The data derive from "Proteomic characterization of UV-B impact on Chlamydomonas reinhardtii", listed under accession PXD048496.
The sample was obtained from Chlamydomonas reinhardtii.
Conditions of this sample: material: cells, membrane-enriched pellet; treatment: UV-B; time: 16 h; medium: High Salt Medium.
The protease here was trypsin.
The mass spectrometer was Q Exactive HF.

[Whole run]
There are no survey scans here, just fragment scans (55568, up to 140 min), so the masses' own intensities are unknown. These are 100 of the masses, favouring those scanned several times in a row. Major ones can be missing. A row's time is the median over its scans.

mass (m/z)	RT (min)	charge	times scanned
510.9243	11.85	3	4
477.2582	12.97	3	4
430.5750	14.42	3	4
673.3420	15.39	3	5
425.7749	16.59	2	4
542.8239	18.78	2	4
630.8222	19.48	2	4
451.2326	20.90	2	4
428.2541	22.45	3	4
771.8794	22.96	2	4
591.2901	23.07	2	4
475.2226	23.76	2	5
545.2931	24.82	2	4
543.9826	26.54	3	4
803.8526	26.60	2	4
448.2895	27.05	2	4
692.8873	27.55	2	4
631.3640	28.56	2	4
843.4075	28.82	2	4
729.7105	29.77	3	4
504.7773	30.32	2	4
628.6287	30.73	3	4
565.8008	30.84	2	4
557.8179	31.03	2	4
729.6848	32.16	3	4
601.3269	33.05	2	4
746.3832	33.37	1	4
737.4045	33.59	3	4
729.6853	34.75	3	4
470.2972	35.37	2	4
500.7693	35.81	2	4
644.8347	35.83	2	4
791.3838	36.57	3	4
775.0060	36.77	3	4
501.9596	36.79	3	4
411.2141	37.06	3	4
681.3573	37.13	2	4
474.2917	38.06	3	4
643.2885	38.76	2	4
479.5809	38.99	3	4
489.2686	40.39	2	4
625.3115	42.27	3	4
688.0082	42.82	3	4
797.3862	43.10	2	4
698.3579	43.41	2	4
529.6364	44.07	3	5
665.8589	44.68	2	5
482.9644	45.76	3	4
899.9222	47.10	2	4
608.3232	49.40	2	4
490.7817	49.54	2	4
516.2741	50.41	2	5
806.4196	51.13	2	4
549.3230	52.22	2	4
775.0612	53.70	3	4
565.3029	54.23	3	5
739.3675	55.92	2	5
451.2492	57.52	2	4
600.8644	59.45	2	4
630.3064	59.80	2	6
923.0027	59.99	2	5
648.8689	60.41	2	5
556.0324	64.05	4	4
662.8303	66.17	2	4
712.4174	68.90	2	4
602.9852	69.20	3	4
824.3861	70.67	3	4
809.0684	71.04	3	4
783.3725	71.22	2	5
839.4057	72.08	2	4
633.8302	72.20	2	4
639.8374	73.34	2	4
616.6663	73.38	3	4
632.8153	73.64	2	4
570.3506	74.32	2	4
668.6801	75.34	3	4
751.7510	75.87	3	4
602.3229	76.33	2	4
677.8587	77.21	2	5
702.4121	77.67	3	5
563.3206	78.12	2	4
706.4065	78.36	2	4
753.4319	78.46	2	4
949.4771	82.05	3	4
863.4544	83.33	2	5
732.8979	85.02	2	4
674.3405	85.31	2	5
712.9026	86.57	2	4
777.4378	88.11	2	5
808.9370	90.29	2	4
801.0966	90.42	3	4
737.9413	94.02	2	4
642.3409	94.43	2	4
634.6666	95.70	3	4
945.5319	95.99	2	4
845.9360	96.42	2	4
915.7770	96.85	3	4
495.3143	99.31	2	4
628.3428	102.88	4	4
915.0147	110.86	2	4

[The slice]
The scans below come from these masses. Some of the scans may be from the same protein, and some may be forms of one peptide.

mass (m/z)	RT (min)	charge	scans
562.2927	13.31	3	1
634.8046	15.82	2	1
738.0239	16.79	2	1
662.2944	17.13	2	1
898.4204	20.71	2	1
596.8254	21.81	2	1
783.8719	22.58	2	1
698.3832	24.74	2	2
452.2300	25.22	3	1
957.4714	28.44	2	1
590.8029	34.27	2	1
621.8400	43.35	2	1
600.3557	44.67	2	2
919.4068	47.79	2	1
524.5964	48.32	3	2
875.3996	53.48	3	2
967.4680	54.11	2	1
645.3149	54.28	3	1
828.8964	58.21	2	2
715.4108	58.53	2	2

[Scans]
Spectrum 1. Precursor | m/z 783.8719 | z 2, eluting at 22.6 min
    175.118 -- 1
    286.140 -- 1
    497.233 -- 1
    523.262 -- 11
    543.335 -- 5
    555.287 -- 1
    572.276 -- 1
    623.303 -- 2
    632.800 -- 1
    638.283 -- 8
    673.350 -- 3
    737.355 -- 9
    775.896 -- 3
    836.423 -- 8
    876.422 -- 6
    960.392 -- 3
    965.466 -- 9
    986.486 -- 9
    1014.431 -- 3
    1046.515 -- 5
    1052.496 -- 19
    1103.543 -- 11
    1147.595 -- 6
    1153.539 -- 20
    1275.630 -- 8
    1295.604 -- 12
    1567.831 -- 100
Annotated peaks:
y1 +R	175.12
y4 +GYQ	523.26
y5 +D	638.28
y6 +V	737.36
y7 +V	836.42
y8 +E	965.47
y9 +S	1052.50
y10 +T	1153.54
b3 +DGL	286.14
b5-18	497.23
Best match: DGLQTSEVVDGYQR (firm, 99%)

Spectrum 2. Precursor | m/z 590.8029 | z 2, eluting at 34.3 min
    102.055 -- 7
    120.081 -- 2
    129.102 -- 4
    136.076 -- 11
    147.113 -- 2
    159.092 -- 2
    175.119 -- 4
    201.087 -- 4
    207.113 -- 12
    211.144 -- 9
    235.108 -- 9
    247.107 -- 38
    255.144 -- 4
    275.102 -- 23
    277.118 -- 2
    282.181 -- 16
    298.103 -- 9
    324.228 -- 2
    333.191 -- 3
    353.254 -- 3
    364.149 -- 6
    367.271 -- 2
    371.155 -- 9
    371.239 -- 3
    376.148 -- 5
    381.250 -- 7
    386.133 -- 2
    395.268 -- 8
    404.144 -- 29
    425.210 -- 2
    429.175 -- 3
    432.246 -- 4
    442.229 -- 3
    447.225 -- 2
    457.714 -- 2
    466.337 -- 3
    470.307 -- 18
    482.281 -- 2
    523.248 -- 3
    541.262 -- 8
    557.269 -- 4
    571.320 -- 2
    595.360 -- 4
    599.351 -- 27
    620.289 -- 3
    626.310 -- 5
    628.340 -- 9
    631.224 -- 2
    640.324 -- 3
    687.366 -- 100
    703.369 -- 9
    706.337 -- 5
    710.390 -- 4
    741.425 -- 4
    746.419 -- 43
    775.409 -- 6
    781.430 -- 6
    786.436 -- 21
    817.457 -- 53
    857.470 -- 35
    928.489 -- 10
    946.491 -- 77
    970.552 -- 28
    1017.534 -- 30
Annotated peaks:
y1 +R	175.12
y3 +VP	371.24
y4 +V	470.31
y5 +E	599.35
y6 +F	746.42
y7 +A	817.46
y8 +E	946.49
y9 +A	1017.53
b2 +YA	235.11
b3 +E	364.15
y2-17	255.14
y8-18	928.49
a2	207.11
AFEV internal	447.23
immonium E	102.06
immonium F	120.08
immonium Y	136.08
Best match: YAEAFEVVPR (firm, 99%)
Probable co-eluting peptide: LPLAVPSADVAK [z=2] - y1 147.11, b2 211.14, b3 324.23, y4 432.25, y7 687.37, y8 786.44, y9 857.47, y10 970.55

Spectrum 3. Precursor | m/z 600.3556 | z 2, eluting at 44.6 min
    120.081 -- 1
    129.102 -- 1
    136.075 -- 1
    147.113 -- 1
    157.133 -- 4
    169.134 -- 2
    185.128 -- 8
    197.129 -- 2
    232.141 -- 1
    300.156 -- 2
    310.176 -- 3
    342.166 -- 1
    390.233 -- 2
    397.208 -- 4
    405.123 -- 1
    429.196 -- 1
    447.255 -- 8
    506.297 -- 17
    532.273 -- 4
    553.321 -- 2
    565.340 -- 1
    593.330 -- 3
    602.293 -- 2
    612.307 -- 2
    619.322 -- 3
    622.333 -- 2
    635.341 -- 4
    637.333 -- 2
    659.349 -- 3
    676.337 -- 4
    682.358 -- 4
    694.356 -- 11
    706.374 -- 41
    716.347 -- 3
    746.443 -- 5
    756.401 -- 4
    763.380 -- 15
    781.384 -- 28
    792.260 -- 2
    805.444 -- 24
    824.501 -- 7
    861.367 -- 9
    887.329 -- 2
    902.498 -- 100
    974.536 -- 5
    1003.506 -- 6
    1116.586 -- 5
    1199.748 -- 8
Annotated peaks:
y1 +K	147.11
y2 +Y	310.18
y4 +PV	506.30
y5 +E	635.34
y6 +A	706.37
y7 +V	805.44
y8 +P	902.50
b2 +LA	185.13
y1-18	129.10
a2	157.13
PV-28 internal	169.13
PV internal	197.13
VAE internal	300.16
PVAE internal	397.21
PVAEPV internal	593.33
immonium Y	136.08
Best match: LALPVAEPVYK (firm, 99%)

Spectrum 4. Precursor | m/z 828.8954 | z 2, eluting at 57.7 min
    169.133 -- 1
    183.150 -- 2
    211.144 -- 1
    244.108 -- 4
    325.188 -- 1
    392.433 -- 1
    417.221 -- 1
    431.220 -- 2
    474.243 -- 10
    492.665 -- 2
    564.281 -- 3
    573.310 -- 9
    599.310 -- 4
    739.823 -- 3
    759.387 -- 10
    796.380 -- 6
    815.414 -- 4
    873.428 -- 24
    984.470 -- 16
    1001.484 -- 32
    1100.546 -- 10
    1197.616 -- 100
Annotated peaks:
y3 +QNR	417.22
y4 +G	474.24
y5 +V	573.31
y6 +W	759.39
y7 +N	873.43
y8 +Q	1001.48
y9 +V	1100.55
y10 +P	1197.62
y10^2	599.31
b2 +GW	244.11
y8-17	984.47
PVQ internal	325.19
Best match: GWTDPVQNWVGQNR (firm, 99%)

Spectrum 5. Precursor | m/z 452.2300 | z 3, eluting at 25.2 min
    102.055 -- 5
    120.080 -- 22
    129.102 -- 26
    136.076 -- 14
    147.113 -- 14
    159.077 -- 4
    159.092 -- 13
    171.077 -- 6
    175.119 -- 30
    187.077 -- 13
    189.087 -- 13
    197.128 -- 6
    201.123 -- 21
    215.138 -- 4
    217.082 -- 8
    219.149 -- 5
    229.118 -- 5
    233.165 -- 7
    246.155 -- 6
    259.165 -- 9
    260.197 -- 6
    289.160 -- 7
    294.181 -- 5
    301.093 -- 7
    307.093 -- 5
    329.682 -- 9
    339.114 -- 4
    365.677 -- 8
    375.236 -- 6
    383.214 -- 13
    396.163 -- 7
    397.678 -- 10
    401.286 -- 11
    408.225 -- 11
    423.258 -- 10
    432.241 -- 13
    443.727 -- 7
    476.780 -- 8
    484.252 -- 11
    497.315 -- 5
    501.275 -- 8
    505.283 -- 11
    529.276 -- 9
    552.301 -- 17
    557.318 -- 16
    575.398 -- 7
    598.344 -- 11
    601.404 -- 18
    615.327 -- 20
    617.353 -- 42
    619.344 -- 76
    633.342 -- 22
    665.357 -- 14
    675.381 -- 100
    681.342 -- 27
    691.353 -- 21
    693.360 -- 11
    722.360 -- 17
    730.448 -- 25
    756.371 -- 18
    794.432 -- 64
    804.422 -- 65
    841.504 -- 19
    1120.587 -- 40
Annotated peaks:
y1 +K	147.11
y2 +I	260.20
y3 +Y	423.26
y4 +E	552.30
y5 +E	681.34
y6 +L	794.43
y8^2 +SK	505.28
b2 +SE	217.08
y1-18	129.10
y9-18	1120.59
a2	189.09
immonium E	102.06
immonium Y	136.08
Best match: SEESKLEEYIK (firm, 99%)

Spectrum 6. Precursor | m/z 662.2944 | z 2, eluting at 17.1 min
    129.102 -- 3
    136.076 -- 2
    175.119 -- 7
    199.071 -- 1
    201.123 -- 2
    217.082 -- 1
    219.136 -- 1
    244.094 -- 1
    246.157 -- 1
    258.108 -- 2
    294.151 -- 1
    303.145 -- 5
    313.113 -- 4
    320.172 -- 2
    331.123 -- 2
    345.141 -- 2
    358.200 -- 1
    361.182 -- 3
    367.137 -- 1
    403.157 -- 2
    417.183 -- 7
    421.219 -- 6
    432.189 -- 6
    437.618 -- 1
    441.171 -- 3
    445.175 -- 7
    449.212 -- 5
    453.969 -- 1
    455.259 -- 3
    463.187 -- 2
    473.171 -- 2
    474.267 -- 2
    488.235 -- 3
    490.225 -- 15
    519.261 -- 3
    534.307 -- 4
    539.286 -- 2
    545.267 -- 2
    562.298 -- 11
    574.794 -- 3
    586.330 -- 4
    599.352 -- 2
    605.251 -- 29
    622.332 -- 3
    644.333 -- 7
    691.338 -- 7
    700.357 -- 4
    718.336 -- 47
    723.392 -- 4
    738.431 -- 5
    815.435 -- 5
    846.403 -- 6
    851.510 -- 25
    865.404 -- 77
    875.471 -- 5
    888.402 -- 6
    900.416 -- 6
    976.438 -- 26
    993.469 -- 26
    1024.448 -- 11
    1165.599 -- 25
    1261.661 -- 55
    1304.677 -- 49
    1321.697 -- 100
Annotated peaks:
y1 +R	175.12
y3 +AD	361.18
y4 +E	490.23
y5 +D	605.25
y6 +I	718.34
y7 +F	865.40
y8 +Q	993.47
b4	331.12
y8-17	976.44
b4-18	313.11
b5-18	441.17
SEQ internal	345.14
Best match: GGSEQFIDEADR (firm, 99%)

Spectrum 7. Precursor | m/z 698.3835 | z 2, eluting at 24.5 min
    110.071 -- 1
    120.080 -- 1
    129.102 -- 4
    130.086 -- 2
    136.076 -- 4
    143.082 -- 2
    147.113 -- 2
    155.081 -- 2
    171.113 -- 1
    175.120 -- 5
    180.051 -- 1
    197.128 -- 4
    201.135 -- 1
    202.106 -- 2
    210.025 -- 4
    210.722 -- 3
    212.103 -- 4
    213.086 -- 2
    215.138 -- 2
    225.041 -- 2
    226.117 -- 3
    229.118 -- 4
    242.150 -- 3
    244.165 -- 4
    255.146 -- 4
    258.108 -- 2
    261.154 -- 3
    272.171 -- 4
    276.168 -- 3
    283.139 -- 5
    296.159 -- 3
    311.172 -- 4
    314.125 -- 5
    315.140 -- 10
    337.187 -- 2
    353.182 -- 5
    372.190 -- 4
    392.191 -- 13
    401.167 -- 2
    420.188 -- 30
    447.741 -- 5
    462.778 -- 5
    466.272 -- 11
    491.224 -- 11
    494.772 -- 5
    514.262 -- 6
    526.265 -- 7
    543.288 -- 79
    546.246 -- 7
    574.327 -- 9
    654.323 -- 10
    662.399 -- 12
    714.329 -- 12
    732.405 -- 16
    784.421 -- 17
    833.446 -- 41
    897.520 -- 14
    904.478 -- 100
Annotated peaks:
y1 +K	147.11
y2 +N	261.15
y5 +PGQ	543.29
y7 +LQ	784.42
y8 +L	897.52
b2 +AA	143.08
b3 +V	242.15
y1-18	129.10
y1-17	130.09
y3-17	372.19
y5-17	526.27
y6-17	654.32
b4-18	353.18
QPG internal	283.14
Best match: AAVEQLLQPGQNK (firm, 99%)

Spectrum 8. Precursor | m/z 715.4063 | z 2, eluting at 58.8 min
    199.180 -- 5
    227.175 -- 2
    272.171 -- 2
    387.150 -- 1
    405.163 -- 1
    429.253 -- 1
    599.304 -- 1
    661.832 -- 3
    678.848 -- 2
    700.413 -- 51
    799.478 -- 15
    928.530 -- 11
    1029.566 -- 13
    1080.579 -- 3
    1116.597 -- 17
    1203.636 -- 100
Annotated peaks:
y2 +PR	272.17
y6	700.41
y7 +V	799.48
y8 +E	928.53
y9 +T	1029.57
y10 +S	1116.60
y11 +S	1203.64
b2 +LI	227.18
a2	199.18
SSTE internal	405.16
Best match: LISSTEVPAFIPR (firm, 99%)

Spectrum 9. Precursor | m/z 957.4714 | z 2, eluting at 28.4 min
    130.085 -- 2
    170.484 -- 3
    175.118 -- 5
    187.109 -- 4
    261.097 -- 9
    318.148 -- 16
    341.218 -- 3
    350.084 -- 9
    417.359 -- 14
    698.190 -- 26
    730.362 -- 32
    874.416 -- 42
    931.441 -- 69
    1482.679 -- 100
Annotated peaks:
y7	730.36
y9 +SG	874.42
y10 +G	931.44
y15	1482.68
b3 +VAM(+15.99)	318.15
y1-17	130.09
Best match: VAM(+15.99)LSYSTLGSGSGPDVQK isolated at M+1 (good, 90%)

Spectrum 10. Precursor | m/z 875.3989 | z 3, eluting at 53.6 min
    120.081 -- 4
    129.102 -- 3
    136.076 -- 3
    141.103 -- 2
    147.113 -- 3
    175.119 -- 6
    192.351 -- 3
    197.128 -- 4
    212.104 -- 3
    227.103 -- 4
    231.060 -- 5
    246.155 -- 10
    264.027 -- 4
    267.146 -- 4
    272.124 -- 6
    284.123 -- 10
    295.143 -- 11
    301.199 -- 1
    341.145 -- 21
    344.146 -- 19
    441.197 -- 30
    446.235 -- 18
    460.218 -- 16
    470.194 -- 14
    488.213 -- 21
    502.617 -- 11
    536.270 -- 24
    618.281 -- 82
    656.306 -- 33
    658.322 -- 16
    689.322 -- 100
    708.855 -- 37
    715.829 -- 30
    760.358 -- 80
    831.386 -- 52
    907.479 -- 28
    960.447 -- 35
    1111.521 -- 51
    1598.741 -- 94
Annotated peaks:
y1 +R	175.12
y2 +A	246.16
y4 +AE	446.24
y6 +GD	618.28
y7 +A	689.32
y8 +A	760.36
y9 +A	831.39
y10 +E	960.45
b2 +DD	231.06
b3 +L	344.15
b4 +P	441.20
PV internal	197.13
PGG internal	212.10
EAA internal	272.12
PAD internal	284.12
PGGE internal	341.15
PGGEF internal	488.21
immonium F	120.08
Best match: DDLPVPGGEFPAPADGEEAAAGDAEAR (good, 90%)

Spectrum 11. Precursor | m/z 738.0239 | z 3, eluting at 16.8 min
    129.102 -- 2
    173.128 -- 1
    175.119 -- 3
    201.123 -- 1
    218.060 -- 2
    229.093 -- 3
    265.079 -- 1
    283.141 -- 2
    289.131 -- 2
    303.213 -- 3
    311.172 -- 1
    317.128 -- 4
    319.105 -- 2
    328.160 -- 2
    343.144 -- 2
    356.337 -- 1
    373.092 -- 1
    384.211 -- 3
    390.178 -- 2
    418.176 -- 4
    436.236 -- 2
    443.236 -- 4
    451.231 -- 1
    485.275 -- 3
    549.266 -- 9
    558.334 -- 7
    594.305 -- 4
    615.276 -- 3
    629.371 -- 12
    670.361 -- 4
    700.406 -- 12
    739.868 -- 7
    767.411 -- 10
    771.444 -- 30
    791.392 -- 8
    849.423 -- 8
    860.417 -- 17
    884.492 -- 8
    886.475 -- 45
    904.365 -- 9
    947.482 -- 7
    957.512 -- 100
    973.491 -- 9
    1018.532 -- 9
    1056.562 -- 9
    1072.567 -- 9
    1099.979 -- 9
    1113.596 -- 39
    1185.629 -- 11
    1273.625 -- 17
Annotated peaks:
y1 +R	175.12
y2 +K	303.21
y7	860.42
y8 +L	973.49
y9 +V	1072.57
y10 +I	1185.63
Best match: SMC(+57.02)NATPQHIVLPESEDKR (good, 90%)

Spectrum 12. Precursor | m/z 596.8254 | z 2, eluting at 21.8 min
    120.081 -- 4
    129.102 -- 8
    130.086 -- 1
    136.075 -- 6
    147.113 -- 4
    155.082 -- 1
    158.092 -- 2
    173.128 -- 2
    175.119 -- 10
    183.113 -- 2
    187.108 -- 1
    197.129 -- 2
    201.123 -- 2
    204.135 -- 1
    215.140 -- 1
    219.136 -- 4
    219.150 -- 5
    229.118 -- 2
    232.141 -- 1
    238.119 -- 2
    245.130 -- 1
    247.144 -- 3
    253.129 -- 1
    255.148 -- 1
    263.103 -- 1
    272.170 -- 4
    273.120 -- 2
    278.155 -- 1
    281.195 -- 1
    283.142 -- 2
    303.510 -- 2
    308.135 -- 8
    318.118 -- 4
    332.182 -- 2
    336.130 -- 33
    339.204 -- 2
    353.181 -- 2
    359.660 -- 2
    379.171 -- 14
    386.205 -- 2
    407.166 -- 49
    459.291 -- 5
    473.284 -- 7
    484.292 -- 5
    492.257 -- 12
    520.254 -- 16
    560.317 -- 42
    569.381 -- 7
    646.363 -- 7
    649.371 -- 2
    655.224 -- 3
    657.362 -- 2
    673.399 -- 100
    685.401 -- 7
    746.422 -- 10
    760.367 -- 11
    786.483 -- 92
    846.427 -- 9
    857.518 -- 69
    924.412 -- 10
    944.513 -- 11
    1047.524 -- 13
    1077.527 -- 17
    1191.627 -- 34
Annotated peaks:
y1 +R	175.12
y4 +GQL	473.28
y5 +S	560.32
y6 +L	673.40
y7 +I	786.48
y8 +A	857.52
b3 +(-17.03)-QSH	336.13
b4 +A	407.17
b5 +I	520.25
y1-17	158.09
b3-18	318.12
b8-17	760.37
a3	308.14
a4	379.17
a5	492.26
LS-28 internal	173.13
LS-18 internal	183.11
LS internal	201.12
SGQ internal	273.12
LSGQ internal	386.21
Best match: (-17.03)-QSHAILSGQLR (firm, 99%)

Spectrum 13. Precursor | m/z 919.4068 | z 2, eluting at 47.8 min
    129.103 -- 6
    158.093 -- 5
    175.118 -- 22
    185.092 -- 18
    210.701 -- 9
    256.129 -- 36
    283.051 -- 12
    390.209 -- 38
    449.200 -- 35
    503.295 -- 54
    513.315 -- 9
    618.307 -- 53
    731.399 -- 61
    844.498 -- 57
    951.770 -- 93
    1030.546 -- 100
Annotated peaks:
y1 +R	175.12
y4 +TGG	390.21
y5 +I	503.30
y7 +LD	731.40
y8 +L	844.50
y10 +DA	1030.55
y1-17	158.09
Best match: ADC(+57.02)DAM(+15.99)QDALLDITGGR (good, 90%)

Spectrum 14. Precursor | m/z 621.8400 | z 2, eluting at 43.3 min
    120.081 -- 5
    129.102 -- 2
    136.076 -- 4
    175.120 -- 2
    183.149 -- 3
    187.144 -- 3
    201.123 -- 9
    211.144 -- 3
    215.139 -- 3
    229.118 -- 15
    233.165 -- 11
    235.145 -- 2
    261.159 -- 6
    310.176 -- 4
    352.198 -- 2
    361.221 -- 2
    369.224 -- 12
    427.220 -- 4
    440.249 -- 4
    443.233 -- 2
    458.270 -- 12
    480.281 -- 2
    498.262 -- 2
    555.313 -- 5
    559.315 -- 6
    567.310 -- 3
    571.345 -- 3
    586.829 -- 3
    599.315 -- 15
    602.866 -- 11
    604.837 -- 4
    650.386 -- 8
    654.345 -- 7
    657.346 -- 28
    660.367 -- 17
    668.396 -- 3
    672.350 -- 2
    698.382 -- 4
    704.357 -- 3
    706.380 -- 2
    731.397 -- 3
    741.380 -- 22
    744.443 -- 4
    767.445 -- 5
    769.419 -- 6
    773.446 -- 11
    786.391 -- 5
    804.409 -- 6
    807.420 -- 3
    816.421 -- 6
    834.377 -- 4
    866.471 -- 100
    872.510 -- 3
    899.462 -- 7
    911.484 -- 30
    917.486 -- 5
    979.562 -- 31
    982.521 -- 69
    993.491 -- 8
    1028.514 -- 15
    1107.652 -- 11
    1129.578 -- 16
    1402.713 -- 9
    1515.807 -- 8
Annotated peaks:
y2 +YK	310.18
y4 +GL	480.28
y5 +S	567.31
y6 +S	654.35
y7 +S	741.38
y9 +GL	911.48
y10 +A	982.52
y11 +F	1129.58
b2 +IF	261.16
y1-18	129.10
a2	233.17
immonium F	120.08
immonium Y	136.08
Best match: IFAGLSSSGLYK (firm, 99%)
Probable co-eluting peptide: VEVPLSEKLPAVTEPPR [z=3] - y1 175.12, b2 229.12, y3 369.22, y5 599.32, y6 698.38, y7 769.42, y8 866.47, y9 979.56, y10 1107.65

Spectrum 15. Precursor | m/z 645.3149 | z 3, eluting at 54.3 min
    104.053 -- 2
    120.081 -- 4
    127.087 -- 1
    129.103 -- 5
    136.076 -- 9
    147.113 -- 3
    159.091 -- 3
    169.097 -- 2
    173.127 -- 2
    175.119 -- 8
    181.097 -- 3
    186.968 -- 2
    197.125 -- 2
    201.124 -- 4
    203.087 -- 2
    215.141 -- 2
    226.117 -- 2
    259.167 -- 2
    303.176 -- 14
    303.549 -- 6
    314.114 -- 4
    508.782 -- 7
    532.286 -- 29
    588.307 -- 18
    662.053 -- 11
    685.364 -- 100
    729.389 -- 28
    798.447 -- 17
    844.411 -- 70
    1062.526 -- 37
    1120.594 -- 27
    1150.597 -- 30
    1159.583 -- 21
Annotated peaks:
y1 +R	175.12
y2 +Q	303.18
y5 +GLD	588.31
y6 +P	685.36
y7 +L	798.45
b2 +MA	203.09
immonium M	104.05
immonium Y	136.08
Best match: MAIQDDTPTYLPGLDQR (good, 90%)

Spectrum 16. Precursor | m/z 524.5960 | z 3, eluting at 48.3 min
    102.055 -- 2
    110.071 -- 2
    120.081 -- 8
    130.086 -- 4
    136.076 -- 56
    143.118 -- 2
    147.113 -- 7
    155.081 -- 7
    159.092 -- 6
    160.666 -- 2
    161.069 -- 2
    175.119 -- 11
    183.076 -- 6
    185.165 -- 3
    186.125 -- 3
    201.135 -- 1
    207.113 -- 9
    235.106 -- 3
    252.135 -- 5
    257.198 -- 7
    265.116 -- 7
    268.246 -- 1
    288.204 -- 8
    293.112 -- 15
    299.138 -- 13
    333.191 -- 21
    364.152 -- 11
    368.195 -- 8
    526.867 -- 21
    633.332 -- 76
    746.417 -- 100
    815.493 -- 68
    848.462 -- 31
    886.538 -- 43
Annotated peaks:
y1 +K	147.11
y2 +W	333.19
y5 +GKD	633.33
y6 +L	746.42
b3 +EAY	364.15
y1-17	130.09
b2-18	183.08
a1	102.06
GK internal	186.13
AY-28 internal	207.11
AY internal	235.11
YE-28 internal	265.12
YE internal	293.11
immonium Y	136.08
immonium W	159.09
Best match: EAYYEAVLGKDWK (good, 90%)

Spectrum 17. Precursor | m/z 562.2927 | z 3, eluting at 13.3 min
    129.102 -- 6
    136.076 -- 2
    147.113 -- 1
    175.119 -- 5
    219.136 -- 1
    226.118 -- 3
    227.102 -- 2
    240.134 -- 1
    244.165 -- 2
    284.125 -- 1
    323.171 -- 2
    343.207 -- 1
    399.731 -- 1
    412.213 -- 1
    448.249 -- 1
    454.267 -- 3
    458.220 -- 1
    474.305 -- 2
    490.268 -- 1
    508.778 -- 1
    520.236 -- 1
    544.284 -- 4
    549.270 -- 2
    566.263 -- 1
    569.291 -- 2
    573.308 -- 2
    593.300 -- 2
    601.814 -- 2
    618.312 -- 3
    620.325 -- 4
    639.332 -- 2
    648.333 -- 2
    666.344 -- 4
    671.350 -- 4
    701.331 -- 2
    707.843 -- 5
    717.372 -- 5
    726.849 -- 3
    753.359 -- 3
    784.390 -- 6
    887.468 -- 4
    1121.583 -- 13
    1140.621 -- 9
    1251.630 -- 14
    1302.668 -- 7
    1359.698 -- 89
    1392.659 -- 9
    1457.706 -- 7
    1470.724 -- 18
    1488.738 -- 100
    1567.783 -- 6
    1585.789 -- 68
Annotated peaks:
y1 +R	175.12
y4 +SLV	474.31
y9^2	508.78
y12 +TNA	1302.67
y13 +G	1359.70
y14 +E	1488.74
y15 +P	1585.79
y13-18^2	671.35
y14-18	1470.72
y15-18	1567.78
y15-18^2	784.39
PE internal	227.10
PEG internal	284.13
Best match: VPEGTNAARGEESLVR (good, 90%)

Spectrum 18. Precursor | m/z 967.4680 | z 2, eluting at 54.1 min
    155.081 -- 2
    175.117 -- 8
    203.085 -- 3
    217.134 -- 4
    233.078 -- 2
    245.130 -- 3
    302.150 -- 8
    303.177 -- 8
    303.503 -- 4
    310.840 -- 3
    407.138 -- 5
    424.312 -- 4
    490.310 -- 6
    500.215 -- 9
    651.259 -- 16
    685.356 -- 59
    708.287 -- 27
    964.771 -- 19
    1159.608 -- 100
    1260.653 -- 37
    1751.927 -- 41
The same neutral mass as scan 15, in a different charge state and at about the same time. Recurring here: that scan's b2, y1, y2 and y6.
Annotated peaks:
y1 +R	175.12
y2 +Q	303.18
y6	685.36
y10	1159.61
y11 +T	1260.65
b2 +MA	203.09
PG internal	155.08
Best match: MAIQDDTPTYLPGLDQR (good, 90%)

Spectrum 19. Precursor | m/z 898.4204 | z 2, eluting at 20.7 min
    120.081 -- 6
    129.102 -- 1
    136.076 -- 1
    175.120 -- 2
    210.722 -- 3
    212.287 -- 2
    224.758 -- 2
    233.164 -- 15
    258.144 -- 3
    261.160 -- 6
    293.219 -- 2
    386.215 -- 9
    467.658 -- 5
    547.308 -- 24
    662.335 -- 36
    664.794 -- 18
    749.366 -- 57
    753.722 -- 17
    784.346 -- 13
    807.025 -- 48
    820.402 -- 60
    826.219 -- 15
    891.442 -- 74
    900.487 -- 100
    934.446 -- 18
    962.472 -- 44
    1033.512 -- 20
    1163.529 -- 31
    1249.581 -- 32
Annotated peaks:
y5	547.31
y6 +N(+0.98)	662.34
y7 +S	749.37
y8 +A	820.40
y9 +A	891.44
y10 +A	962.47
y11 +A	1033.51
y13 +DT	1249.58
b2 +FL	261.16
y1-18	129.10
y2-18	258.14
a2	233.16
immonium F	120.08
Best match: FLGGGDDTAAAASN(+0.98)GTLEK (firm, 98%)

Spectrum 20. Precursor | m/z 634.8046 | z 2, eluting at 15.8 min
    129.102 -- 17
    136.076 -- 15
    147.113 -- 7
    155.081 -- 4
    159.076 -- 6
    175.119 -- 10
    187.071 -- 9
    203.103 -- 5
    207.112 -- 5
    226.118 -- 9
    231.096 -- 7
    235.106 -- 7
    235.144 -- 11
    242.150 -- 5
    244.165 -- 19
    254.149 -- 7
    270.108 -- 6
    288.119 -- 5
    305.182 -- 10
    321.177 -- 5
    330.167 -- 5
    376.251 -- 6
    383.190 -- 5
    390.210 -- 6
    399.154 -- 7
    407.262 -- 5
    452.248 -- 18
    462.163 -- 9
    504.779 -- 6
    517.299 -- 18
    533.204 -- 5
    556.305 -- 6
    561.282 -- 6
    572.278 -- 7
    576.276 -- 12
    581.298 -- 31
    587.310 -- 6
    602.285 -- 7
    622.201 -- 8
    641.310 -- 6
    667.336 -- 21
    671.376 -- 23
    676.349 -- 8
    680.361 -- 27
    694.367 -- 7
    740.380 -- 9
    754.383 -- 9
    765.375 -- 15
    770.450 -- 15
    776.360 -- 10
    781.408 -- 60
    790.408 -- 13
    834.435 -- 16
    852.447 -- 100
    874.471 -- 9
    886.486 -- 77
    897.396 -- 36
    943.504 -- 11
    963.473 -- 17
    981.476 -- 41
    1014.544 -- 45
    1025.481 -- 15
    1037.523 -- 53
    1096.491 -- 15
Annotated peaks:
y1 +K	147.11
y3 +TG	305.18
y4 +F	452.25
y5 +E	581.30
y6 +V	680.36
y7 +T	781.41
y8 +A	852.45
b2 +GE	187.07
b3 +T	288.12
y1-18	129.10
y8-18	834.44
y9-18	963.47
b3-18	270.11
b4-18	399.15
a2	159.08
TVE internal	330.17
Best match: GETEATVEFTGK (firm, 99%)
Probable co-eluting peptide: AVAQDDYLSER [z=2] - y1 175.12, b3 242.15, y5 667.34, y7 897.40, y9 1096.49

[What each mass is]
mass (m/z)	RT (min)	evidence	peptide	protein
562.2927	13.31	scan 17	VPEGTNAARGEESLVR	UDP-3-O-acyl-N-acetylglucosamine deacetylase (A0A2K3CSZ9)
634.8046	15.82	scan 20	GETEATVEFTGK	Plasma membrane ATPase (A8IFK0)
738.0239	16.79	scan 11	SMC(+57.02)NATPQHIVLPESEDKR	Phosphate acetyltransferase (A8IZZ9)
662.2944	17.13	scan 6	GGSEQFIDEADR	T-complex protein 1 subunit eta (A0A2K3E6E9)
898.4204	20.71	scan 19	FLGGGDDTAAAASN(+0.98)GTLEK	Uncharacterized protein (A8IYH1)
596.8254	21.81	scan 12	(-17.03)-QSHAILSGQLR	Phosphate acetyltransferase (A8IZZ9)
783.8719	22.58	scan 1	DGLQTSEVVDGYQR	CCT-theta (A8IF08)
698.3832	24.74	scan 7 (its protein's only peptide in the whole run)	AAVEQLLQPGQNK	Protein kinase domain-containing protein (A0A2K3E377) (rests on one peptide)
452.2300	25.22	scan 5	SEESKLEEYIK	CCT-theta (A8IF08)
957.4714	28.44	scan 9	VAM(+15.99)LSYSTLGSGSGPDVQK isolated at M+1	Phosphate acetyltransferase (A8IZZ9)
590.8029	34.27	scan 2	YAEAFEVVPR	CCT-theta (A8IF08)
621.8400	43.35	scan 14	IFAGLSSSGLYK	Phosphate acetyltransferase (A8IZZ9)
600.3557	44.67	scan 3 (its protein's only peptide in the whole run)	LALPVAEPVYK	Uncharacterized protein (A0A2K3D5A5) (rests on one peptide)
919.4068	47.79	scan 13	ADC(+57.02)DAM(+15.99)QDALLDITGGR	Uncharacterized protein (A8IYH1)
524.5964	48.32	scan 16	EAYYEAVLGKDWK	Uncharacterized protein (A0A2K3D4W3)
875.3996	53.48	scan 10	DDLPVPGGEFPAPADGEEAAAGDAEAR	UDP-3-O-acyl-N-acetylglucosamine deacetylase (A0A2K3CSZ9)
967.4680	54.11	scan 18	MAIQDDTPTYLPGLDQR	Plasma membrane ATPase (A8IFK0)
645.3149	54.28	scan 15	MAIQDDTPTYLPGLDQR	Plasma membrane ATPase (A8IFK0)
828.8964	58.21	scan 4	GWTDPVQNWVGQNR	Uncharacterized protein (A0A2K3D4W3)
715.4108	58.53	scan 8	LISSTEVPAFIPR	Uncharacterized protein (A0A2K3E8A6)

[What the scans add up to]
- Scans 1, 2 and 5: 3 peptides of CCT-theta (CHLRE_03g168450v5, A8IF08). These scans cover residues 119-132, 272-282 and 442-451 of its 544 residues.
- Scans 4 and 16: 2 peptides of Uncharacterized protein (CHLRE_12g532100v5, A0A2K3D4W3). These scans cover residues 296-308 and 387-400 of its 477 residues.
- Scans 9, 11, 12 and 14: 4 peptides of Phosphate acetyltransferase (CHLRE_09g396650v5, A8IZZ9). These scans cover residues 238-248, 373-384, 459-477 and 648-666 of its 792 residues.
- Scans 10 and 17: 2 peptides of UDP-3-O-acyl-N-acetylglucosamine deacetylase (CHLRE_16g653350v5, A0A2K3CSZ9). These scans cover residues 142-157 and 325-351 of its 609 residues.
- Scans 13 and 19: 2 peptides of Uncharacterized protein (CHLRE_12g550400v5, A8IYH1). These scans cover residues 54-70 and 81-99 of its 107 residues.
- Scans 15, 18 and 20: 2 peptides of Plasma membrane ATPase (CHLRE_03g164600v5, A8IFK0). These scans cover residues 196-207 and 330-346 of its 1081 residues.